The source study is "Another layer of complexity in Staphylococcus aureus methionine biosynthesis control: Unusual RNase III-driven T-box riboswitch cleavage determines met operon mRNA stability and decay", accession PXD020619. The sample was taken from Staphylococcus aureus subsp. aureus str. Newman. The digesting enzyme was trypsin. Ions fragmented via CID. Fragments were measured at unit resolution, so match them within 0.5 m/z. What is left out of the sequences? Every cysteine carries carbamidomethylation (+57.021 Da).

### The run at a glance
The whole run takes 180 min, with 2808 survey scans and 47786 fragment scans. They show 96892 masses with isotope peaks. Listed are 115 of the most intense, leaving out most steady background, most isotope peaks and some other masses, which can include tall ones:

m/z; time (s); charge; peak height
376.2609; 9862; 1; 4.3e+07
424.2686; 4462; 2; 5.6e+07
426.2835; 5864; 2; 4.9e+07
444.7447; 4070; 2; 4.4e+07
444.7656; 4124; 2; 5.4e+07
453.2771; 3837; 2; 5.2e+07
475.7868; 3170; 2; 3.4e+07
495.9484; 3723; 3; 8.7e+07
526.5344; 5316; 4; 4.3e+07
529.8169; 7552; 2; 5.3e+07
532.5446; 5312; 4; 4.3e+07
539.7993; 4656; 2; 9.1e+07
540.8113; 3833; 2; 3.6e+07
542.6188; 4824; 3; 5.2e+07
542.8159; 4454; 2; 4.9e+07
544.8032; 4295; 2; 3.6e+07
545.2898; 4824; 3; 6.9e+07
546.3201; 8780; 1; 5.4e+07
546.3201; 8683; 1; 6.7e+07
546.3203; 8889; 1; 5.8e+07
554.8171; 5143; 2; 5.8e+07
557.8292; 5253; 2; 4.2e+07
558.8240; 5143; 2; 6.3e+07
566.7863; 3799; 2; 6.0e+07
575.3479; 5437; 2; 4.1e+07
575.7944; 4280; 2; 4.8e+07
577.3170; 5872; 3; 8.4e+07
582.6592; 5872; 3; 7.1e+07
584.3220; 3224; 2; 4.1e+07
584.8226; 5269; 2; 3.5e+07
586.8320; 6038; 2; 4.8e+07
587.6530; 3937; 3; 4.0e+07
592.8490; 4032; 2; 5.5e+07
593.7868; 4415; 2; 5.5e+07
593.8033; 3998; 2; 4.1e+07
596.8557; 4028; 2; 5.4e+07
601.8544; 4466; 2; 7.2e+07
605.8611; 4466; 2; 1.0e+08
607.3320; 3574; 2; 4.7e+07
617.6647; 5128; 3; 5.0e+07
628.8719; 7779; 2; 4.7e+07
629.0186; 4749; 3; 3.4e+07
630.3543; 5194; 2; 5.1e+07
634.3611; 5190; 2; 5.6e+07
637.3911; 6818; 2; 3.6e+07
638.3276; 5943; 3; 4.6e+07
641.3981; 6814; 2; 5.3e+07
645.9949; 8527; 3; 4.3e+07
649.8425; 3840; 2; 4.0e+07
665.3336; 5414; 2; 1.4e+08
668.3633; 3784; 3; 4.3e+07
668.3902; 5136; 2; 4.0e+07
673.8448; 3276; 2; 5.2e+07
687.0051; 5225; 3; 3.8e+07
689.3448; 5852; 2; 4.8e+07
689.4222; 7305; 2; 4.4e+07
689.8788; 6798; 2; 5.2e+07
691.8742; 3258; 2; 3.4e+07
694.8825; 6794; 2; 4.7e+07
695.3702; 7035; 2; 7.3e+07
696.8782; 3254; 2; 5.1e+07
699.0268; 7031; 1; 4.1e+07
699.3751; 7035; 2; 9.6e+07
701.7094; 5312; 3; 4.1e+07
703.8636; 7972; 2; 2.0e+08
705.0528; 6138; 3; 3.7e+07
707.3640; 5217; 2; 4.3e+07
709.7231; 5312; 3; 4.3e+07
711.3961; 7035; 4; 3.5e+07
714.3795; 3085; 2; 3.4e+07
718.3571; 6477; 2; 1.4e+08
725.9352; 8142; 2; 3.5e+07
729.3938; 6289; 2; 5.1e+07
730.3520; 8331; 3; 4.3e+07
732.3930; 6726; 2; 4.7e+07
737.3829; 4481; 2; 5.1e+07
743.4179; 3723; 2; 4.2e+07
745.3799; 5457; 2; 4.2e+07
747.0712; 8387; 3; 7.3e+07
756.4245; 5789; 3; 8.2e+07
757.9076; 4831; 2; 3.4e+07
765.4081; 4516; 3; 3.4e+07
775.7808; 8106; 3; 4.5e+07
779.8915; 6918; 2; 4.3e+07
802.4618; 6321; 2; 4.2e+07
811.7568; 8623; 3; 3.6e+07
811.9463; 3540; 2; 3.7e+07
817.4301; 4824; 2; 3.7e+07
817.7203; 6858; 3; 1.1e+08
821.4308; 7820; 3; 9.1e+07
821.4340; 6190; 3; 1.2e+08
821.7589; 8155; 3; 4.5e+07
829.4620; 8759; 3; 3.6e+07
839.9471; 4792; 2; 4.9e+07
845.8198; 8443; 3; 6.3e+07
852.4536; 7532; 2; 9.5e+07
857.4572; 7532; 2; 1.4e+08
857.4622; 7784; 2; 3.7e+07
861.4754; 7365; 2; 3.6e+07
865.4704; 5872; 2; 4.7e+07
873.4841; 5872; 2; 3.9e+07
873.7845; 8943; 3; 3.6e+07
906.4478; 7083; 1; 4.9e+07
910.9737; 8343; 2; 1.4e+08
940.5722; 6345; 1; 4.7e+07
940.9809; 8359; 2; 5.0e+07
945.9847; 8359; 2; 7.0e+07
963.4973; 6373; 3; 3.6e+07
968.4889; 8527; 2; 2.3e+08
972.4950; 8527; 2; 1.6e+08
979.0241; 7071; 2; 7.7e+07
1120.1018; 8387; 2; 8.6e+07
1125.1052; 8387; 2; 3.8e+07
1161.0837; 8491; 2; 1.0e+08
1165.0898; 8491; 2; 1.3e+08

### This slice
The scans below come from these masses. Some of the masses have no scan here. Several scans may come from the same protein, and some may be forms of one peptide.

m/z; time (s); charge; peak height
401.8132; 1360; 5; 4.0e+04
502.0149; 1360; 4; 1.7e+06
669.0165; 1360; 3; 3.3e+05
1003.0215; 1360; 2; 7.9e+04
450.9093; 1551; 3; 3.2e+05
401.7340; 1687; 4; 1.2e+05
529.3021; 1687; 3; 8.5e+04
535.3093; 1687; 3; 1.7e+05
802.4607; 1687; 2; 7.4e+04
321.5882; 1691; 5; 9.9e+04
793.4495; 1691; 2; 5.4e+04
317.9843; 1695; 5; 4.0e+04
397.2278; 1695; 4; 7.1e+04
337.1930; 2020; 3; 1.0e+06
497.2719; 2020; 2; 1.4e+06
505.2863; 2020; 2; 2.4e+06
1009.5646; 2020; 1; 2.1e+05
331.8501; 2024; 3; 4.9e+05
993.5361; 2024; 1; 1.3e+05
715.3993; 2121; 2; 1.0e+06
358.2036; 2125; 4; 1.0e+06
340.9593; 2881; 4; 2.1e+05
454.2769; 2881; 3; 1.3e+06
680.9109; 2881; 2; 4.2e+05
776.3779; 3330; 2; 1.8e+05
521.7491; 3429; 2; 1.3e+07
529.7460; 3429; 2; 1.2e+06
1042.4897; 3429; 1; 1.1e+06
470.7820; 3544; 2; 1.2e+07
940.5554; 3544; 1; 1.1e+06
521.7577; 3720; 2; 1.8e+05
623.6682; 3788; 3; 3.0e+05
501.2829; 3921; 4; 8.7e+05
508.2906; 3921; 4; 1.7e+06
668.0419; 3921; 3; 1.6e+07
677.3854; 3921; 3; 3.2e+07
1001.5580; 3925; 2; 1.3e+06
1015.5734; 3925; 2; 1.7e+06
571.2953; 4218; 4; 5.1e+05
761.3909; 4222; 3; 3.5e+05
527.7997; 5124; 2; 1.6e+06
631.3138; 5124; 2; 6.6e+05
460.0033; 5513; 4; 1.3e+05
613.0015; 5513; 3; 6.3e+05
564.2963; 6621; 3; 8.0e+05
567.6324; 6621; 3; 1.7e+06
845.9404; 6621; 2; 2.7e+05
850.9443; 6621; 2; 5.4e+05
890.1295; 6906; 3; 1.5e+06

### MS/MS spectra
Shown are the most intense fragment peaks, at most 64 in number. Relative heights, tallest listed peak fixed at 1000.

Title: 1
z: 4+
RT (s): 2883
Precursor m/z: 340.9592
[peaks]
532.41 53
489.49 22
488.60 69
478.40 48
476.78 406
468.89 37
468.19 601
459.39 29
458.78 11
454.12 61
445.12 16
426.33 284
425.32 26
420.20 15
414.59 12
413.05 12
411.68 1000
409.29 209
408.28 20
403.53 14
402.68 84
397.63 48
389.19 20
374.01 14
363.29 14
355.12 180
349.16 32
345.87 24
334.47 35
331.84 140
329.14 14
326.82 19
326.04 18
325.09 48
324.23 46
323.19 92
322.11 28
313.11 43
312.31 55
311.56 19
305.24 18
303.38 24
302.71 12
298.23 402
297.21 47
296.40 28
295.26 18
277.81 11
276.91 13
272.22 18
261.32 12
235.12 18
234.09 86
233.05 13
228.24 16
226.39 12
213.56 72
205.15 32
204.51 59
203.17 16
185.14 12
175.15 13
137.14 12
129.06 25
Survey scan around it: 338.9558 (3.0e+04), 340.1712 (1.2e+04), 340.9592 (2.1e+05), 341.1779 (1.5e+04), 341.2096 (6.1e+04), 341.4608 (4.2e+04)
Fragment assignments:
298.23	y2
402.68	b7-H2O^2
409.29	y3-NH3 or y10^3
411.68	b7^2
426.33	y3
468.19	b8^2
532.41	b9^2
Best hit: K(+8)K(+8)LSEYGLQLR(+10) (firm, 98%)

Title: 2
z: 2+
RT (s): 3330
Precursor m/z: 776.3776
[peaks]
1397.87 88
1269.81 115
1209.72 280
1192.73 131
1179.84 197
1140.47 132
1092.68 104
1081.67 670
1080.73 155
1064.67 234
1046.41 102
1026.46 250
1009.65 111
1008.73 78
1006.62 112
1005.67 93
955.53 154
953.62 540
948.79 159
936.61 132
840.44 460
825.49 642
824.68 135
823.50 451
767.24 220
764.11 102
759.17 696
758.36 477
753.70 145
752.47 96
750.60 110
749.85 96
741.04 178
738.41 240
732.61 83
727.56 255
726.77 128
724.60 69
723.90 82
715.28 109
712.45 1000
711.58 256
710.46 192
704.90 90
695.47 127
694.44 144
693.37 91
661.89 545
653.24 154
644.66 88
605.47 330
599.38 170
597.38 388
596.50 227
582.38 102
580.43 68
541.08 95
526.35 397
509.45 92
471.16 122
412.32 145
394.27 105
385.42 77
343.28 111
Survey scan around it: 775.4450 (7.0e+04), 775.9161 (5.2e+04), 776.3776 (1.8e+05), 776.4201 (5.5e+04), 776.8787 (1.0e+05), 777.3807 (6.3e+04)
Fragment assignments:
343.28	b3
394.27	y3-H2O
412.32	y3
526.35	y4
580.43	y5-NH3
582.38	b5-NH3
597.38	y5
599.38	b5
605.47	y10^2
661.89	y11^2
694.44	y6-H2O
712.45	y6
727.56	b6
823.50	b7-NH3
824.68	b7-NH3 M+1
825.49	y7
840.44	b7
953.62	y8
955.53	b8
1008.73	b9-H2O
1026.46	b9
1081.67	y9
1209.72	y10
1397.87	b12
Best hit: DNLQQQLDANEQK(+8) (firm, 99%)

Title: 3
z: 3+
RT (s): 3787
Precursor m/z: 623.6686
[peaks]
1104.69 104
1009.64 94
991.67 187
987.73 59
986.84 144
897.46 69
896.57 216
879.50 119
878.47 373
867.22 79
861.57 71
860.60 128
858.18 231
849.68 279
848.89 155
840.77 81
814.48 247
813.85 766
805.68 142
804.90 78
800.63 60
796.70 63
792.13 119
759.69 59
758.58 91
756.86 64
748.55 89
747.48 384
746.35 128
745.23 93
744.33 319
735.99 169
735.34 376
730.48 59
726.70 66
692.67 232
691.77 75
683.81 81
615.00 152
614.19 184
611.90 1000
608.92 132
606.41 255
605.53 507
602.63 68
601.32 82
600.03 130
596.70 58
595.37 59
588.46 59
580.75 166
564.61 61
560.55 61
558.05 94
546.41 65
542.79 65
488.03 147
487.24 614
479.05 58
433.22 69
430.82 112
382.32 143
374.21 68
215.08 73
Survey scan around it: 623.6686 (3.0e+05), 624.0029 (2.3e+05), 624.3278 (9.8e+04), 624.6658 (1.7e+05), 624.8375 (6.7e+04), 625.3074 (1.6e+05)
Fragment assignments:
215.08	a2
374.21	y6^2
382.32	y3
430.82	y7^2
487.24	y8^2
580.75	y14^3
692.67	y11^2
730.48	y6-NH3
735.34	b12-H2O^2
744.33	b12^2
747.48	y6
748.55	y6 M+1
756.86	y12^2
792.13	b13-H2O^2
813.85	y13^2
858.18	b14^2
860.60	y7
861.57	y7 M+1
878.47	b7-H2O
879.50	b7-H2O M+1
896.57	b7
897.46	b7 M+1
1009.64	b8
1104.69	b9-H2O
Best hit: ELNEER(+10)DILNK(+8)DLNK(+8) (firm, 99%)

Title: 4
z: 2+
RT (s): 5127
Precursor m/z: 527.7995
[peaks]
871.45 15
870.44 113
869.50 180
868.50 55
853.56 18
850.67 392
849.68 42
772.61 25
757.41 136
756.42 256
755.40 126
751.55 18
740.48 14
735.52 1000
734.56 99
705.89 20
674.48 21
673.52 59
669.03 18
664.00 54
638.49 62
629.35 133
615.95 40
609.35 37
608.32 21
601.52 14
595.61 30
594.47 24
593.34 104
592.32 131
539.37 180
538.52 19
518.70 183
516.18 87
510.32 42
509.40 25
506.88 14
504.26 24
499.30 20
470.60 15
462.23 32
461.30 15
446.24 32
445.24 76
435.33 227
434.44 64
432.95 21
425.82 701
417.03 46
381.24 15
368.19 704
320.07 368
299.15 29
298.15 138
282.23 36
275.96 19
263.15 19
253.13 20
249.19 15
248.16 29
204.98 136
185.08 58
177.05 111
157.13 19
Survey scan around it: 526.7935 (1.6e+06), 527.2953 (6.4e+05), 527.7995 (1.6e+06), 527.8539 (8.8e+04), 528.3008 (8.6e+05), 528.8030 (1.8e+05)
Fragment assignments:
177.05	a2
185.08	y1
204.98	b2
298.15	y2
320.07	b3
368.19	y6^2
425.82	y7^2
516.18	b5
518.70	p-H2O^2
539.37	y4
629.35	b6
638.49	y5
735.52	y6
850.67	y7
Best hit: GFDPVLQIR(+10) (firm, 99%)

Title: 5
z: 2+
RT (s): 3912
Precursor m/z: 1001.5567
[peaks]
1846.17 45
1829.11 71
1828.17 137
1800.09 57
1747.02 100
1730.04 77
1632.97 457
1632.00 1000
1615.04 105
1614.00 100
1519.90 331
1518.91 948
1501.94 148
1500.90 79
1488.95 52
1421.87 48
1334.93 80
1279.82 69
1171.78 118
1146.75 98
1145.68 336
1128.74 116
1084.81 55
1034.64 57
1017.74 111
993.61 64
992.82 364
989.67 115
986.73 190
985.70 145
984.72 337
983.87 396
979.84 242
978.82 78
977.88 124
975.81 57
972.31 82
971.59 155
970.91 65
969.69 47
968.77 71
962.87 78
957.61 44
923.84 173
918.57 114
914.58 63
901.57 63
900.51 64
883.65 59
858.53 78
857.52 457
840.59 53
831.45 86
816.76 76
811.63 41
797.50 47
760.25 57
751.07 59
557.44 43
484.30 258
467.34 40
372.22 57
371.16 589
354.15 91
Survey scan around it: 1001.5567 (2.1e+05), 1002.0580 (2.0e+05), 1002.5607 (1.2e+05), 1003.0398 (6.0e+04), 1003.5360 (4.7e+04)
Fragment assignments:
354.15	b3-NH3
371.16	b3
372.22	b3 M+1
467.34	b4-NH3
484.30	b4
557.44	y5-H2O
751.07	y14-H2O^2
760.25	y14^2
816.76	y15^2
831.45	b7
840.59	y8-NH3
857.52	y8
858.53	y8 M+1
900.51	b8-H2O
918.57	b8
923.84	y17^2
968.77	y9-NH3
969.69	y9-NH3 M+1
985.70	y9
989.67	a9
992.82	p-H2O^2
1017.74	b9
1084.81	y10
1128.74	b10-NH3
1145.68	b10
1146.75	b10 M+1
1171.78	y11
1334.93	y12
1421.87	y13
1501.94	y14-NH3
1518.91	y14
1519.90	y14 M+1
1614.00	y15-H2O or a15
1632.00	y15
1632.97	y15 M+1
1730.04	y16-NH3
1747.02	y16
1800.09	a17
1828.17	b17
1846.17	y17
Best hit: RVDIPSYSVKPGQTISVR (firm, 99%)

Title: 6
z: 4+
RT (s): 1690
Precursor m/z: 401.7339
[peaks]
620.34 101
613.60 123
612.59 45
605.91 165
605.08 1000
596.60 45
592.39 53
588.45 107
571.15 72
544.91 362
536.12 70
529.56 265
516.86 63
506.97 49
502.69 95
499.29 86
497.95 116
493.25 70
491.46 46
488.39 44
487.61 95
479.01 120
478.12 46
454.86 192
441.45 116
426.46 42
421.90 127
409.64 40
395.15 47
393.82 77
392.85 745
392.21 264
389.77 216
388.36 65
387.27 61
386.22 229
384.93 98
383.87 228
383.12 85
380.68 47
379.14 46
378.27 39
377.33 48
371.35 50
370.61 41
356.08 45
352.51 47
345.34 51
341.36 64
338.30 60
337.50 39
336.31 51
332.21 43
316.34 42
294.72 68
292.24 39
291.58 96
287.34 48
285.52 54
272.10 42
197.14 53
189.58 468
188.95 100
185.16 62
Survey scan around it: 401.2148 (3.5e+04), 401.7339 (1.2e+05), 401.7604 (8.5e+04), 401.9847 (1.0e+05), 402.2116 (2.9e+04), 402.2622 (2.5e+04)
Fragment assignments:
185.16	y1
189.58	y3^2
341.36	b3
441.45	b8-H2O^2
493.25	y4
497.95	b9-H2O^2 or y9-H2O^2
605.08	b11-H2O^2
Best hit: QLVNHGHILVDGK(+8)R(+10) (good, 90%)

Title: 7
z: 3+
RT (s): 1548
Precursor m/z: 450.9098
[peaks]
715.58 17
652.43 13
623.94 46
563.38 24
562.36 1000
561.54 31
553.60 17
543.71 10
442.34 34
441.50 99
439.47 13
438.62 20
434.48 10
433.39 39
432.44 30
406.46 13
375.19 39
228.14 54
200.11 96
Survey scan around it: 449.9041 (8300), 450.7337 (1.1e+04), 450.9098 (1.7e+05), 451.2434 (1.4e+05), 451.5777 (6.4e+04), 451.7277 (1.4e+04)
Fragment assignments: no ion series assigned
Best hit: no confident match

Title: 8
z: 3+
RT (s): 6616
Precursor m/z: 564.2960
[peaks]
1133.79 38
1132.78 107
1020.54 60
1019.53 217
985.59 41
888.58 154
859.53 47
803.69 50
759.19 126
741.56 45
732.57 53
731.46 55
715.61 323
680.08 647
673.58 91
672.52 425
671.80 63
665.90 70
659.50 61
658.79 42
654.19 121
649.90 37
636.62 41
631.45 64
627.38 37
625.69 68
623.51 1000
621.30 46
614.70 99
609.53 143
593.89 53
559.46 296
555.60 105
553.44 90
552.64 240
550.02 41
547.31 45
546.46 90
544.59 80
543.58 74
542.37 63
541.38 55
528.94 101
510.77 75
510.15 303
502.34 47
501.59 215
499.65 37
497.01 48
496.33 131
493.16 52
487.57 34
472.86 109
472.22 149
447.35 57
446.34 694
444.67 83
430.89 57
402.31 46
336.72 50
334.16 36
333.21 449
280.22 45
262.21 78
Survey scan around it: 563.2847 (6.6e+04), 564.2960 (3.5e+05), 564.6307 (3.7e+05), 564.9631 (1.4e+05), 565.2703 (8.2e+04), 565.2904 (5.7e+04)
Fragment assignments:
262.21	y2
280.22	y5^2
333.21	y3
402.31	y7^2
444.67	b8^2
446.34	y4
447.35	y4 M+1
496.33	y13^3
510.15	b9^2
541.38	y5-H2O
542.37	y5-NH3
559.46	y5
623.51	b11^2
627.38	b6
672.52	y6
673.58	y6 M+1
680.08	b12^2
715.61	b13^2
759.19	b14^2
803.69	y7
888.58	b8
1019.53	b9
1020.54	b9 M+1
Best hit: FGVHGENFMILLASR (firm, 99%)

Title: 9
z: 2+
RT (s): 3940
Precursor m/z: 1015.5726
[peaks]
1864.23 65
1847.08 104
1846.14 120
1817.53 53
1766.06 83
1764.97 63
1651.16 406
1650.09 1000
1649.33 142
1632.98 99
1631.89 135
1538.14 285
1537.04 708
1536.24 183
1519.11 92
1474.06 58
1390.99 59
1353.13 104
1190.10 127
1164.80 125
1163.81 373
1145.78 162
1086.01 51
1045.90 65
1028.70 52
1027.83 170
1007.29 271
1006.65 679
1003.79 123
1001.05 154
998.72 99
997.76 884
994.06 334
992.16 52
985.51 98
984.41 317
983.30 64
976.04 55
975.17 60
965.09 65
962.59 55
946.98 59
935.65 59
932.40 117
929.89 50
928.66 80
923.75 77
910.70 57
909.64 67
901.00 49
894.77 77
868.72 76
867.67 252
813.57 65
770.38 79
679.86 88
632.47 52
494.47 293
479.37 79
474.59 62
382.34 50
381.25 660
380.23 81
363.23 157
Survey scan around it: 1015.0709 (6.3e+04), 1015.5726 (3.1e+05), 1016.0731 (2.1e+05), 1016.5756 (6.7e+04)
Fragment assignments:
363.23	b3-H2O
381.25	b3
382.34	b3 M+1
494.47	b4
813.57	a7
867.67	y8
868.72	y8 M+1
928.66	b8
1003.79	y9
1006.65	p-H2O^2
1027.83	b9
1028.70	b9 M+1
1145.78	b10-H2O
1163.81	b10
1164.80	b10 M+1
1537.04	y14
1538.14	y14 M+1
1650.09	y15
1651.16	y15 M+1
1846.14	b17
1847.08	b17 M+1
1864.23	y17
Best hit: R(+10)VDIPSYSVK(+8)PGQTISVR(+10) (firm, 99%)

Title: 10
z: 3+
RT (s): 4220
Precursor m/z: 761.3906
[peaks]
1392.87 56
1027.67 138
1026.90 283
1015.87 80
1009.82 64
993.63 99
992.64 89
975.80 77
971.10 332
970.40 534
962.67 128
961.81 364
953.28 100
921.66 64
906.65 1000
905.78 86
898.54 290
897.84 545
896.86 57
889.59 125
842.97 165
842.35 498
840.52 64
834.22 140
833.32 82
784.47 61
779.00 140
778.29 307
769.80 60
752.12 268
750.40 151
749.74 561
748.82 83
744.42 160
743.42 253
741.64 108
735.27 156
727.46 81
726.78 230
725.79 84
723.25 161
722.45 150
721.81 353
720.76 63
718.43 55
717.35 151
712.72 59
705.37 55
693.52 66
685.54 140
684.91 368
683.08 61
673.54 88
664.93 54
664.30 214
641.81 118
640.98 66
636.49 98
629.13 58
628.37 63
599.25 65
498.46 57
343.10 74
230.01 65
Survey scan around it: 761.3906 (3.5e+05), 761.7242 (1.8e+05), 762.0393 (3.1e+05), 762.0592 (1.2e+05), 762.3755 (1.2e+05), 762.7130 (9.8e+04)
Compared with scan 2, the neutral mass is about 730.41 Da heavier. The peaks in common include that scan's b3, b5, b6 and b7. Shifted by that mass, divided by the ion's charge: that scan's y10^2 to 970.40 (y16^2 here), y11^2 to 1026.90 (y17^2 here).
Fragment assignments:
230.01	b2
343.10	b3
599.25	b5
636.49	y5
664.30	y11^2
721.81	y12^2
723.25	y18^3
727.46	b6
749.74	y6
778.29	y13^2
840.52	b7
842.35	y14^2
906.65	y15^2
953.28	b16^2
970.40	y16^2
1026.90	y17^2
Best hit: DNLQQQLDANEQK(+8)IEEGK(+8)R(+10) (firm, 99%)

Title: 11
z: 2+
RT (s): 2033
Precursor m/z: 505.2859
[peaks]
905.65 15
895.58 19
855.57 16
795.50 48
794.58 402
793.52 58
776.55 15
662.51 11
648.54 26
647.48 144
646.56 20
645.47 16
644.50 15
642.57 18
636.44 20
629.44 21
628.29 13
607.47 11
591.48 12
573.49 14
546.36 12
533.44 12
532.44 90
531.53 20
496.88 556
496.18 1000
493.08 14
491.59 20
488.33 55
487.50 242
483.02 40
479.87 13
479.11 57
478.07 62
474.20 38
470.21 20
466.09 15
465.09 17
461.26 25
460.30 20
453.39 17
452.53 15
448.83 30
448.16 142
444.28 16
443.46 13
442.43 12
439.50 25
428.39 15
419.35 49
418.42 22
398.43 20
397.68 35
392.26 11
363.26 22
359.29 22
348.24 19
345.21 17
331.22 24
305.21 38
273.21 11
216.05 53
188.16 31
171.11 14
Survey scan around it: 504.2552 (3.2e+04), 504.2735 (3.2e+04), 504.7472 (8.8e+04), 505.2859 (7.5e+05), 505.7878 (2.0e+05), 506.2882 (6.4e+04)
Fragment assignments:
188.16	a2
216.05	b2
331.22	y3-NH3
363.26	b3
419.35	y4
448.16	y8^2
461.26	b4-NH3
496.18	p-H2O^2
532.44	y5
533.44	y5 M+1
629.44	y6-H2O
647.48	y6
648.54	y6 M+1
794.58	y7
795.50	y7 M+1
Best hit: NTFDIAGK(+8)K(+8) (firm, 99%)

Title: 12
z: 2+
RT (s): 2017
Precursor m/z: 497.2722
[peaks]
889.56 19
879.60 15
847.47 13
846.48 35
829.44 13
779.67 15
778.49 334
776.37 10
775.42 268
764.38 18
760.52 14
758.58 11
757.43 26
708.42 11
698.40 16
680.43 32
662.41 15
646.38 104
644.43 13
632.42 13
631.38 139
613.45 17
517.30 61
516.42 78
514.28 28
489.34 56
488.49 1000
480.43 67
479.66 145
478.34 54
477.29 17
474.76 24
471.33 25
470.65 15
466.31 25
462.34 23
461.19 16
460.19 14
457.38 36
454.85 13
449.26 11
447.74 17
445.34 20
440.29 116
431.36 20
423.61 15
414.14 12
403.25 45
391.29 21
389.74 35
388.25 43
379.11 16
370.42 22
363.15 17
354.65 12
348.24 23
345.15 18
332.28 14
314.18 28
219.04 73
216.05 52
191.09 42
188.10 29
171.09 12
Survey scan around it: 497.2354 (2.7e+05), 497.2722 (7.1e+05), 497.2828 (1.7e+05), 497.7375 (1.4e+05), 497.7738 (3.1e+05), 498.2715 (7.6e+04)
Relative to scan 11, the neutral mass is about 16.03 Da lighter. Recurring here: scan 11's b2. Moved by the same mass, divided by the ion's charge: scan 11's y4 to 403.25, y5 to 516.42, y6 to 631.38, y7 to 778.49, y8^2 to 440.29.
Fragment assignments:
188.10	a2
216.05	b2
314.18	y3-H2O
389.74	y7^2
403.25	y4
440.29	y8^2
478.34	b4
488.49	p-H2O^2
516.42	y5
631.38	y6
632.42	y6 M+1
778.49	y7
779.67	y7 M+1
Best hit: NTFDIAGKK (firm, 99%)

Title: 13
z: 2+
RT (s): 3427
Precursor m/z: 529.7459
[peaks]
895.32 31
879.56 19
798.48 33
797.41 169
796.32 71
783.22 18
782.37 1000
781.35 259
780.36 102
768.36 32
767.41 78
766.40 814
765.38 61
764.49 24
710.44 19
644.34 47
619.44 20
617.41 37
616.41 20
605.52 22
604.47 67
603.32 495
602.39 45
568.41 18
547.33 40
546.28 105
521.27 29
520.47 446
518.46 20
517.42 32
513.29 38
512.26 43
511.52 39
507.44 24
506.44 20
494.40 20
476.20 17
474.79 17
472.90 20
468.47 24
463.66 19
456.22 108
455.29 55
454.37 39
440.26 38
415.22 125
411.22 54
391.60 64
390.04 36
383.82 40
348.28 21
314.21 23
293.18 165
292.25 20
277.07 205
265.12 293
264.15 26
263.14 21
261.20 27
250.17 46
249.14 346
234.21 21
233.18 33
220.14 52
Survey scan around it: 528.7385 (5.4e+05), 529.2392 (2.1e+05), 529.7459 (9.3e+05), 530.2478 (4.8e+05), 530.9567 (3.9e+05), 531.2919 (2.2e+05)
Fragment assignments:
249.14	a2
277.07	b2
314.21	y2
415.22	y3
440.26	b3
520.47	p-H2O^2
644.34	b5
765.38	y6-NH3
782.37	y6
783.22	y6 M+1
895.32	y7
Best hit: YLYGM(ox)TER(+10) (firm, 98%)

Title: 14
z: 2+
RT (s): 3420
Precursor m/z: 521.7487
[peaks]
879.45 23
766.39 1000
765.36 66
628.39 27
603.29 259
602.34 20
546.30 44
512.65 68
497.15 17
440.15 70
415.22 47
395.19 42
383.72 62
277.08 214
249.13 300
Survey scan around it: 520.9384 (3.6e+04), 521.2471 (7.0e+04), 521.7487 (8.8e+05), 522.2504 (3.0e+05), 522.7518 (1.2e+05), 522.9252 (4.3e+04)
Compared with scan 13, the neutral mass is about 15.99 Da lighter. Recurring here: scan 13's b2 and y3. Moved by the same mass: that scan's b5 to 628.39, y6 to 766.39, y7 to 879.45.
Fragment assignments:
249.13	a2
277.08	b2
383.72	y6^2
415.22	y3
497.15	b4
512.65	p-H2O^2
546.30	y4
603.29	y5
628.39	b5
766.39	y6
879.45	y7
Best hit: YLYGMTER(+10) (firm, 99%)

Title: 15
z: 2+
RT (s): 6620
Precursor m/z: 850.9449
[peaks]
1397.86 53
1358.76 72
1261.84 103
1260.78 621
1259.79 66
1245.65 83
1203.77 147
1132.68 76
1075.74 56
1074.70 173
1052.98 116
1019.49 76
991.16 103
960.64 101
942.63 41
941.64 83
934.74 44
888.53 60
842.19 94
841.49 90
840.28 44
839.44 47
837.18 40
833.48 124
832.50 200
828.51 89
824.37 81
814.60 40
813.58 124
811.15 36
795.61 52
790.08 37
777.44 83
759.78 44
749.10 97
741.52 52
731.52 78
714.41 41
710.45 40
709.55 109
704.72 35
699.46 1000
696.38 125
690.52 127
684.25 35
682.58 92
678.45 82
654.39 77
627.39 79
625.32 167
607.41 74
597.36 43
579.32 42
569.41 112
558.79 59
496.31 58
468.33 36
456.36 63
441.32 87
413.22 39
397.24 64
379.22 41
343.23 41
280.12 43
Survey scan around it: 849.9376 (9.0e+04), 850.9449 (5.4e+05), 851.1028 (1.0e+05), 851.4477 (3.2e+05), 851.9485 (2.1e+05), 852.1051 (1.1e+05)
Compared with scan 8, the neutral mass is about 10.01 Da heavier. The peaks in common include that scan's b6, b8 and b9. Shifted by that mass: that scan's y3 to 343.23, y4 to 456.36, y5 to 569.41, y6 to 682.58, y7 to 813.58.
Fragment assignments:
343.23	y3
413.22	a4
441.32	b4
456.36	y4
569.41	y5
627.39	b6
682.58	y6
690.52	y12-H2O^2
699.46	y12^2
741.52	b7
749.10	y13^2
777.44	y14^2
795.61	y7-H2O
813.58	y7
814.60	y7 M+1
842.19	p-H2O^2
888.53	b8
960.64	y8
1019.49	b9
1074.70	y9
1075.74	y9 M+1
1132.68	b10
1203.77	y10
1245.65	b11
1260.78	y11
1261.84	y11 M+1
1358.76	b12
1397.86	y12
Best hit: FGVHGENFMILLASR(+10) (firm, 99%)

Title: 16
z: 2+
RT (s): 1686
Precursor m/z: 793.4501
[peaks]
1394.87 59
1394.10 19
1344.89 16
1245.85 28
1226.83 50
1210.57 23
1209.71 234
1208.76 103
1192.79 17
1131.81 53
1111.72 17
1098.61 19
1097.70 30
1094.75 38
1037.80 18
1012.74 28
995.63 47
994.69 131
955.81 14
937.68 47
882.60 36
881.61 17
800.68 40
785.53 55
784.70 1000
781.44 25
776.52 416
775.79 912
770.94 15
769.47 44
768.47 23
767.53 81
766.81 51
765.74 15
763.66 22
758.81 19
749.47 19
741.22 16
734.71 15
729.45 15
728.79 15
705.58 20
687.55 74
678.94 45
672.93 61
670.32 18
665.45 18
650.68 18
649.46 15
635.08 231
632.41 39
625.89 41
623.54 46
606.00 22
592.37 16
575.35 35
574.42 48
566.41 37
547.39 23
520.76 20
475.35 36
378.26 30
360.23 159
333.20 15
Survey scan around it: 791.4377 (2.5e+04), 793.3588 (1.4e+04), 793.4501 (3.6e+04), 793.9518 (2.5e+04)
Fragment assignments:
360.23	y3
475.35	y4
566.41	y10^2
623.54	y11^2
632.41	b6-NH3
649.46	b6
672.93	y12^2
687.55	y6
769.47	b7-NH3
784.70	p-H2O^2
800.68	y7
881.61	b8-H2O
882.60	b8-NH3
937.68	y8
994.69	y9
1012.74	b9
1094.75	b10-NH3
1111.72	b10
1131.81	y10
1208.76	b11-H2O
1209.71	b11-NH3
1210.57	b11-NH3 M+1
1226.83	b11
1245.85	y11
1394.87	b13-NH3
Best hit: QLVNHGHILVDGKR (firm, 99%)

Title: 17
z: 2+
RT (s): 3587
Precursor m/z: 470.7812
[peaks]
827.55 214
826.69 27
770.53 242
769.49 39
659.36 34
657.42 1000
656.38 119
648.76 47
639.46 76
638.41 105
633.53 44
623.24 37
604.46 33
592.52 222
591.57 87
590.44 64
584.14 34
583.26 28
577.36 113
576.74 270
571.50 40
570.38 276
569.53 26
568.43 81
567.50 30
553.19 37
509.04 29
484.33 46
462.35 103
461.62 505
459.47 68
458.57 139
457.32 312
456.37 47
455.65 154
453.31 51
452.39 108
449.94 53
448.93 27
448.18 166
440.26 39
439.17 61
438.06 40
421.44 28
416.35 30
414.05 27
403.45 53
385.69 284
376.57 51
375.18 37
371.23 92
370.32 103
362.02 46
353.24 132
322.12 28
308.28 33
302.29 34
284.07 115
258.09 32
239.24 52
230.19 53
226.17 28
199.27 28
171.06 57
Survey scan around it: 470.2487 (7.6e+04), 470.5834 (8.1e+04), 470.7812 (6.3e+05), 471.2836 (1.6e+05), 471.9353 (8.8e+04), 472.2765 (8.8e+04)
Fragment assignments:
353.24	b4-H2O or y4-NH3
370.32	y4
371.23	b4
385.69	y8^2
456.37	a5
457.32	y5
461.62	p-H2O^2
484.33	b5
570.38	y6
657.42	y7
770.53	y8
827.55	y9
Best hit: LGISLSGTGK(+8) (firm, 99%)

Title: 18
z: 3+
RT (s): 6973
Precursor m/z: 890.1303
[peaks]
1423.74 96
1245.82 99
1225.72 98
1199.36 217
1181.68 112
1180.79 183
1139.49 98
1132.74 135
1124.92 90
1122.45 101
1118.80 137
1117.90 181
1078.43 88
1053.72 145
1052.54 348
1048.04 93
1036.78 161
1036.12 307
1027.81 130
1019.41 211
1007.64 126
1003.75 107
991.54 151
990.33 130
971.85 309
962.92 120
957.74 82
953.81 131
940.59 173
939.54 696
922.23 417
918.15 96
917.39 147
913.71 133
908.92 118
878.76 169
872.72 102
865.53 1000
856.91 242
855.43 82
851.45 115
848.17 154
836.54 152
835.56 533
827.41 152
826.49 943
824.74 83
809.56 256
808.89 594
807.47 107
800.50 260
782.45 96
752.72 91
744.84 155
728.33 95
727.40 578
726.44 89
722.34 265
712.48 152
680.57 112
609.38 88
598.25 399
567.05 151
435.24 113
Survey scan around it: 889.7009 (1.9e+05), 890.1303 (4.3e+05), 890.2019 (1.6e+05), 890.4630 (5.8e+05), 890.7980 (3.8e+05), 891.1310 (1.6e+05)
Fragment assignments:
435.24	y3
567.05	b10^2
598.25	y4
680.57	b12^2
712.48	y11^2
722.34	b6
727.40	y5
728.33	y5 M+1
744.84	b13^2
808.89	b14^2
826.49	y6
827.41	y6 M+1
835.56	b7
836.54	b7 M+1
865.53	b15^2
917.39	y15^2
922.23	b16^2
939.54	y7
940.59	y7 M+1
971.85	b17^2
1003.75	b9
1036.12	b18^2
1052.54	y8
1053.72	y8 M+1
1117.90	b19^2
1132.74	b10
1180.79	y9
1181.68	y9 M+1
1199.36	b20^2
1245.82	b11
1423.74	y11
Best hit: LPER(+10)SELPAEINEQLIVEYYSR(+10) (firm, 99%)

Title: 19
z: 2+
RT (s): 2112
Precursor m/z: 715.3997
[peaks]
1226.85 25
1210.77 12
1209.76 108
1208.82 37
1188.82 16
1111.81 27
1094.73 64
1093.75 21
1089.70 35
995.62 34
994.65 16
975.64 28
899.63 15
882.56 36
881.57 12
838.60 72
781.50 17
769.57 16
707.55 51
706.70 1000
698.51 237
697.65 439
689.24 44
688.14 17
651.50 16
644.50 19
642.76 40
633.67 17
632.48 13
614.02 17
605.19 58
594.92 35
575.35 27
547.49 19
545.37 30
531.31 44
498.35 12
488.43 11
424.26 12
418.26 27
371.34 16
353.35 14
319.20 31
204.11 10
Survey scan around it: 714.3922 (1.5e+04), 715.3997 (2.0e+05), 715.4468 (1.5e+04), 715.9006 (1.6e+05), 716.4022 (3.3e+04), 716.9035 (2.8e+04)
Compared with scan 16, the neutral mass is about 156.10 Da lighter. The peaks in common include that scan's b10 and b11. Moved by the same mass: that scan's y4 to 319.20 (y3 here), y6 to 531.31 (y5 here), y9 to 838.60 (y8 here), y10 to 975.64 (y9 here), y11 to 1089.70 (y10 here).
Fragment assignments:
319.20	y3
418.26	y4
531.31	y5
545.37	y10^2
575.35	b5-NH3
594.92	y11^2
706.70	p-H2O^2
838.60	y8
882.56	b8-NH3
975.64	y9
995.62	b9-NH3
1089.70	y10
1093.75	b10-H2O
1094.73	b10-NH3
1111.81	b10
1208.82	b11-H2O
1209.76	b11-NH3
1210.77	b11-NH3 M+1
1226.85	b11
Best hit: QLVNHGHILVDGK (firm, 99%)

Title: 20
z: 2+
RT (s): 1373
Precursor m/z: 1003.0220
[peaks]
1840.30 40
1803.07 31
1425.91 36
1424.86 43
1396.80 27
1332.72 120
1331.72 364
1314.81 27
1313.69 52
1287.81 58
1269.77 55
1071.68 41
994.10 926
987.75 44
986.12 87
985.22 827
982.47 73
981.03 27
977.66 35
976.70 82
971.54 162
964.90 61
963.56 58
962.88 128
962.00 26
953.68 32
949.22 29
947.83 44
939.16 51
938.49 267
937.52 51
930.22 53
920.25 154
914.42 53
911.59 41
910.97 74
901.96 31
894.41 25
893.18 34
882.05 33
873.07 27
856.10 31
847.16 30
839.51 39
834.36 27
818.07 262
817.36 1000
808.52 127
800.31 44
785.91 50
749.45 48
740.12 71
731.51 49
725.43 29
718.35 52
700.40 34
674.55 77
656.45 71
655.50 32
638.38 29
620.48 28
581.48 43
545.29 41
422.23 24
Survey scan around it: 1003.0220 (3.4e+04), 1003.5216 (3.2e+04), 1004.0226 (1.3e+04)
Fragment assignments:
581.48	y5
656.45	b5-H2O
674.55	b5
700.40	y6-H2O
718.35	y6
749.45	y13^2
817.36	y14^2
882.05	y15^2
938.49	y16^2
987.75	b8-H2O
994.10	p-H2O^2
1071.68	y10
1269.77	b11-H2O
1287.81	b11
1313.69	y12-H2O
1331.72	y12
1332.72	y12 M+1
1396.80	a12
1424.86	b12
1425.91	b12 M+1
1803.07	b16-H2O
Best hit: ELEK(+8)R(+10)PYAPGQHGPNQR(+10) (firm, 99%)

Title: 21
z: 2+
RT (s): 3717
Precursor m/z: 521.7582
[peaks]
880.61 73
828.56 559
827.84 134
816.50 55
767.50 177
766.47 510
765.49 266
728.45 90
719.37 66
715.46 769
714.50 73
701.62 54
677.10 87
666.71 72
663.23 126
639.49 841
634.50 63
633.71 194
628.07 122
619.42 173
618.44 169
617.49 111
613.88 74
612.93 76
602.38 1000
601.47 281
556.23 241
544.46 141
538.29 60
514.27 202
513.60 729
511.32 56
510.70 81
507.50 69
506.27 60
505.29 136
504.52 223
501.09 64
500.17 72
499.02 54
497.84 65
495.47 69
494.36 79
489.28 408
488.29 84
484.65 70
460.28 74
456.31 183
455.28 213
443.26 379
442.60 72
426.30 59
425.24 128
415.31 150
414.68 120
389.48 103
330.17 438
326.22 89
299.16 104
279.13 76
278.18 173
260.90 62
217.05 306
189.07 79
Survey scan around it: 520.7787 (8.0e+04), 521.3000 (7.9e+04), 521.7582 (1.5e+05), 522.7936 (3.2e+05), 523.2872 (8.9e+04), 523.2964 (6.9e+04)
Fragment assignments:
278.18	b2
299.16	y3
425.24	b3
455.28	y5
601.47	y6-NH3
618.44	y6
765.49	y7
Best hit: YNFYGVSGK(+8) (tentative, 45%)

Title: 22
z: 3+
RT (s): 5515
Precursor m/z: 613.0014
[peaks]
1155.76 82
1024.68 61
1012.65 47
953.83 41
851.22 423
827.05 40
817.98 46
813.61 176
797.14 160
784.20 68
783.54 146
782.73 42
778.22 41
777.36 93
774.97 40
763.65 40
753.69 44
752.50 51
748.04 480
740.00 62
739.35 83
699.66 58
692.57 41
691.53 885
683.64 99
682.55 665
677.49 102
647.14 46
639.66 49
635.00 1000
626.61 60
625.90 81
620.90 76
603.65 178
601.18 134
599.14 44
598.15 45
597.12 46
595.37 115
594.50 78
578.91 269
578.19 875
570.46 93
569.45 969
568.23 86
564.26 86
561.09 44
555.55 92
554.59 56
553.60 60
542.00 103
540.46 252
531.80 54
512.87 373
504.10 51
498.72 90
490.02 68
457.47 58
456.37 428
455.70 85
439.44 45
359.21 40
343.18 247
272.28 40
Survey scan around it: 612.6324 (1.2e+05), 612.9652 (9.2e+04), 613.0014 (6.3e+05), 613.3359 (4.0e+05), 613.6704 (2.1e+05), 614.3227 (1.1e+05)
Against scan 15, the neutral mass is about 136.11 Da heavier. Recurring here: that scan's y3, y4, y5, y6, y7, y12^2 and y14^2. Moved by the same mass: that scan's b8 to 1024.68 (b9 here), b9 to 1155.76 (b10 here).
Fragment assignments:
272.28	y2
343.18	y3
456.37	y4
457.47	y4 M+1
512.87	b9^2
569.45	y5
570.46	y5 M+1
578.19	b10^2
625.90	b11-H2O^2
635.00	b11^2
682.55	y6
683.64	y6 M+1
691.53	b12^2
699.66	y12^2
748.04	b13^2
777.36	y14^2
783.54	b14^2
813.61	y7
817.98	b15-H2O^2
827.05	b15^2
851.22	y15^2
1024.68	b9
1155.76	b10
Best hit: K(+8)FGVHGENFMILLASR(+10) (firm, 99%)

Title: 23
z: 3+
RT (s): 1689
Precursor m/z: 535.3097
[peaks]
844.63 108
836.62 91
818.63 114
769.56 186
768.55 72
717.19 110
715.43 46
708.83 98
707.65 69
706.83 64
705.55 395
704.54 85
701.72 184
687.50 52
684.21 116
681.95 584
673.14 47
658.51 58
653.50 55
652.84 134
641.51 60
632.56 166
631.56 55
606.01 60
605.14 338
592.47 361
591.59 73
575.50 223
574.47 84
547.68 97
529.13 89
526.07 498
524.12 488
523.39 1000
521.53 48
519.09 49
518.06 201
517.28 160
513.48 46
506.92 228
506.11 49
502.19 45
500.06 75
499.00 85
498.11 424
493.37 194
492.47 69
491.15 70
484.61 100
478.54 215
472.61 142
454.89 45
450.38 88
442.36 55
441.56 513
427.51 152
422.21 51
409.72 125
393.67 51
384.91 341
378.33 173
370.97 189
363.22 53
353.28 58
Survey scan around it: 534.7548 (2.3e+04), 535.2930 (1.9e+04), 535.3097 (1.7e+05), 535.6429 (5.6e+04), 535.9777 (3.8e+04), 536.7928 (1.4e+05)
Relative to scan 16, this peptide measures about 18.02 Da heavier. Moved by the same mass, divided by the ion's charge: that scan's y3 to 378.33, y4 to 493.37, y6 to 705.55, y7 to 818.63, y11^2 to 632.56.
Fragment assignments:
353.28	y6^2
378.33	y3
384.91	b7-H2O^2
409.72	y7^2 or b11^3
441.56	b8-H2O^2
450.38	b8^2
478.54	y8^2
493.37	y4
498.11	b9-H2O^2 or y9-H2O^2
506.92	y9^2 or b9^2
574.47	y5-H2O or b5-H2O
575.50	y10^2 or y5-NH3
592.47	y5
605.14	b11-H2O^2
632.56	y11^2
681.95	y12^2
687.50	y6-H2O
705.55	y6
818.63	y7
Best hit: QLVNHGHILVDGK(+8)R(+10) (firm, 99%)

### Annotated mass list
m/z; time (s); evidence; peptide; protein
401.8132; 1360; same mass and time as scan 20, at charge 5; ELEK(+8)R(+10)PYAPGQHGPNQR(+10); rpsD
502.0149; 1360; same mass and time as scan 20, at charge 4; ELEK(+8)R(+10)PYAPGQHGPNQR(+10); rpsD
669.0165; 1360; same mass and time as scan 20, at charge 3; ELEK(+8)R(+10)PYAPGQHGPNQR(+10); rpsD
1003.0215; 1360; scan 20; ELEK(+8)R(+10)PYAPGQHGPNQR(+10); rpsD
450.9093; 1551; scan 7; unknown; -
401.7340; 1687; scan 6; QLVNHGHILVDGK(+8)R(+10); rpsD
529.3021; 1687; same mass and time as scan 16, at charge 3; QLVNHGHILVDGKR; rpsD
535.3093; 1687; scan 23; QLVNHGHILVDGK(+8)R(+10); rpsD
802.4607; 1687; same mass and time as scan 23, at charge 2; QLVNHGHILVDGK(+8)R(+10); rpsD
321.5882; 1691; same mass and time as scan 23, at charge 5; QLVNHGHILVDGK(+8)R(+10); rpsD
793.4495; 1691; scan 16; QLVNHGHILVDGKR; rpsD
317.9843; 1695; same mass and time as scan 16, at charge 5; QLVNHGHILVDGKR; rpsD
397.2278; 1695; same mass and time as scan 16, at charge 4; QLVNHGHILVDGKR; rpsD
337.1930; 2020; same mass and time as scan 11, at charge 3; NTFDIAGK(+8)K(+8); rpsD
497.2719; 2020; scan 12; NTFDIAGKK; rpsD
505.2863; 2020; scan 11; NTFDIAGK(+8)K(+8); rpsD
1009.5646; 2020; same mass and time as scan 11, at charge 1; NTFDIAGK(+8)K(+8); rpsD
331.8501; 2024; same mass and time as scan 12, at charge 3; NTFDIAGKK; rpsD
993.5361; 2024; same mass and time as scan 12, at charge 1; NTFDIAGKK; rpsD
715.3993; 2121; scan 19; QLVNHGHILVDGK; rpsD
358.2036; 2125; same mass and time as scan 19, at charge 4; QLVNHGHILVDGK; rpsD
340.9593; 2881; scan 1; K(+8)K(+8)LSEYGLQLR(+10); rpsD
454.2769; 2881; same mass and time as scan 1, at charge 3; K(+8)K(+8)LSEYGLQLR(+10); rpsD
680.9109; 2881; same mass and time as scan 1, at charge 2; K(+8)K(+8)LSEYGLQLR(+10); rpsD
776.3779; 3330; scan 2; DNLQQQLDANEQK(+8); femA
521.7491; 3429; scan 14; YLYGMTER(+10); rpsD
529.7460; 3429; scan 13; YLYGM(ox)TER(+10); rpsD
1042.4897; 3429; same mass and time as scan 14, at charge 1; YLYGMTER(+10); rpsD
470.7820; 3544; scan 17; LGISLSGTGK(+8); rpsD
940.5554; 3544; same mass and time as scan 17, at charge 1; LGISLSGTGK(+8); rpsD
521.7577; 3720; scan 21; YNFYGVSGK(+8) (only a guess); femA, if the peptide is right
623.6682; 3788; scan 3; ELNEER(+10)DILNK(+8)DLNK(+8); femA
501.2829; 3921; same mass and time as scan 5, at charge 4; RVDIPSYSVKPGQTISVR; rpsD
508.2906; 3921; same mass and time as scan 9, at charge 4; R(+10)VDIPSYSVK(+8)PGQTISVR(+10); rpsD
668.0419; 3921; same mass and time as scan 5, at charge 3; RVDIPSYSVKPGQTISVR; rpsD
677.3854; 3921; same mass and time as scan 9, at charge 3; R(+10)VDIPSYSVK(+8)PGQTISVR(+10); rpsD
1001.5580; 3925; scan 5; RVDIPSYSVKPGQTISVR; rpsD
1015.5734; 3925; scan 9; R(+10)VDIPSYSVK(+8)PGQTISVR(+10); rpsD
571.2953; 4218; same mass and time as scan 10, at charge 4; DNLQQQLDANEQK(+8)IEEGK(+8)R(+10); femA
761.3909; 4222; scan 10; DNLQQQLDANEQK(+8)IEEGK(+8)R(+10); femA
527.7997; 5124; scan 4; GFDPVLQIR(+10); femA
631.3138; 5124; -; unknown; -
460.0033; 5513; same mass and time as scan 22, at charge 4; K(+8)FGVHGENFMILLASR(+10); rpsD
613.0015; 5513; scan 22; K(+8)FGVHGENFMILLASR(+10); rpsD
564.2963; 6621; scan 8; FGVHGENFMILLASR; rpsD
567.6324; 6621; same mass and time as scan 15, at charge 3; FGVHGENFMILLASR(+10); rpsD
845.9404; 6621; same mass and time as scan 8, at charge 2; FGVHGENFMILLASR; rpsD
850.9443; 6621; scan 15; FGVHGENFMILLASR(+10); rpsD
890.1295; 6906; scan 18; LPER(+10)SELPAEINEQLIVEYYSR(+10); rpsD

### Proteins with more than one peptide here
- Scans 1, 5, 6, 8, 9, 11, 12, 13, 14, 15, 16, 17, 18, 19, 20, 22 and 23: 11 peptides of Small ribosomal subunit protein uS4 (rpsD, A6QHQ3). These scans cover residues 15-52, 59-66, 70-93, 112-142 and 179-200 of its 200 residues.
- Scans 2, 3, 4 and 10: 4 peptides of Aminoacyltransferase FemA (femA, P0A0A5). These scans cover residues 148-156, 251-265 and 284-302 of its 420 residues. Scan 21 may belong here too.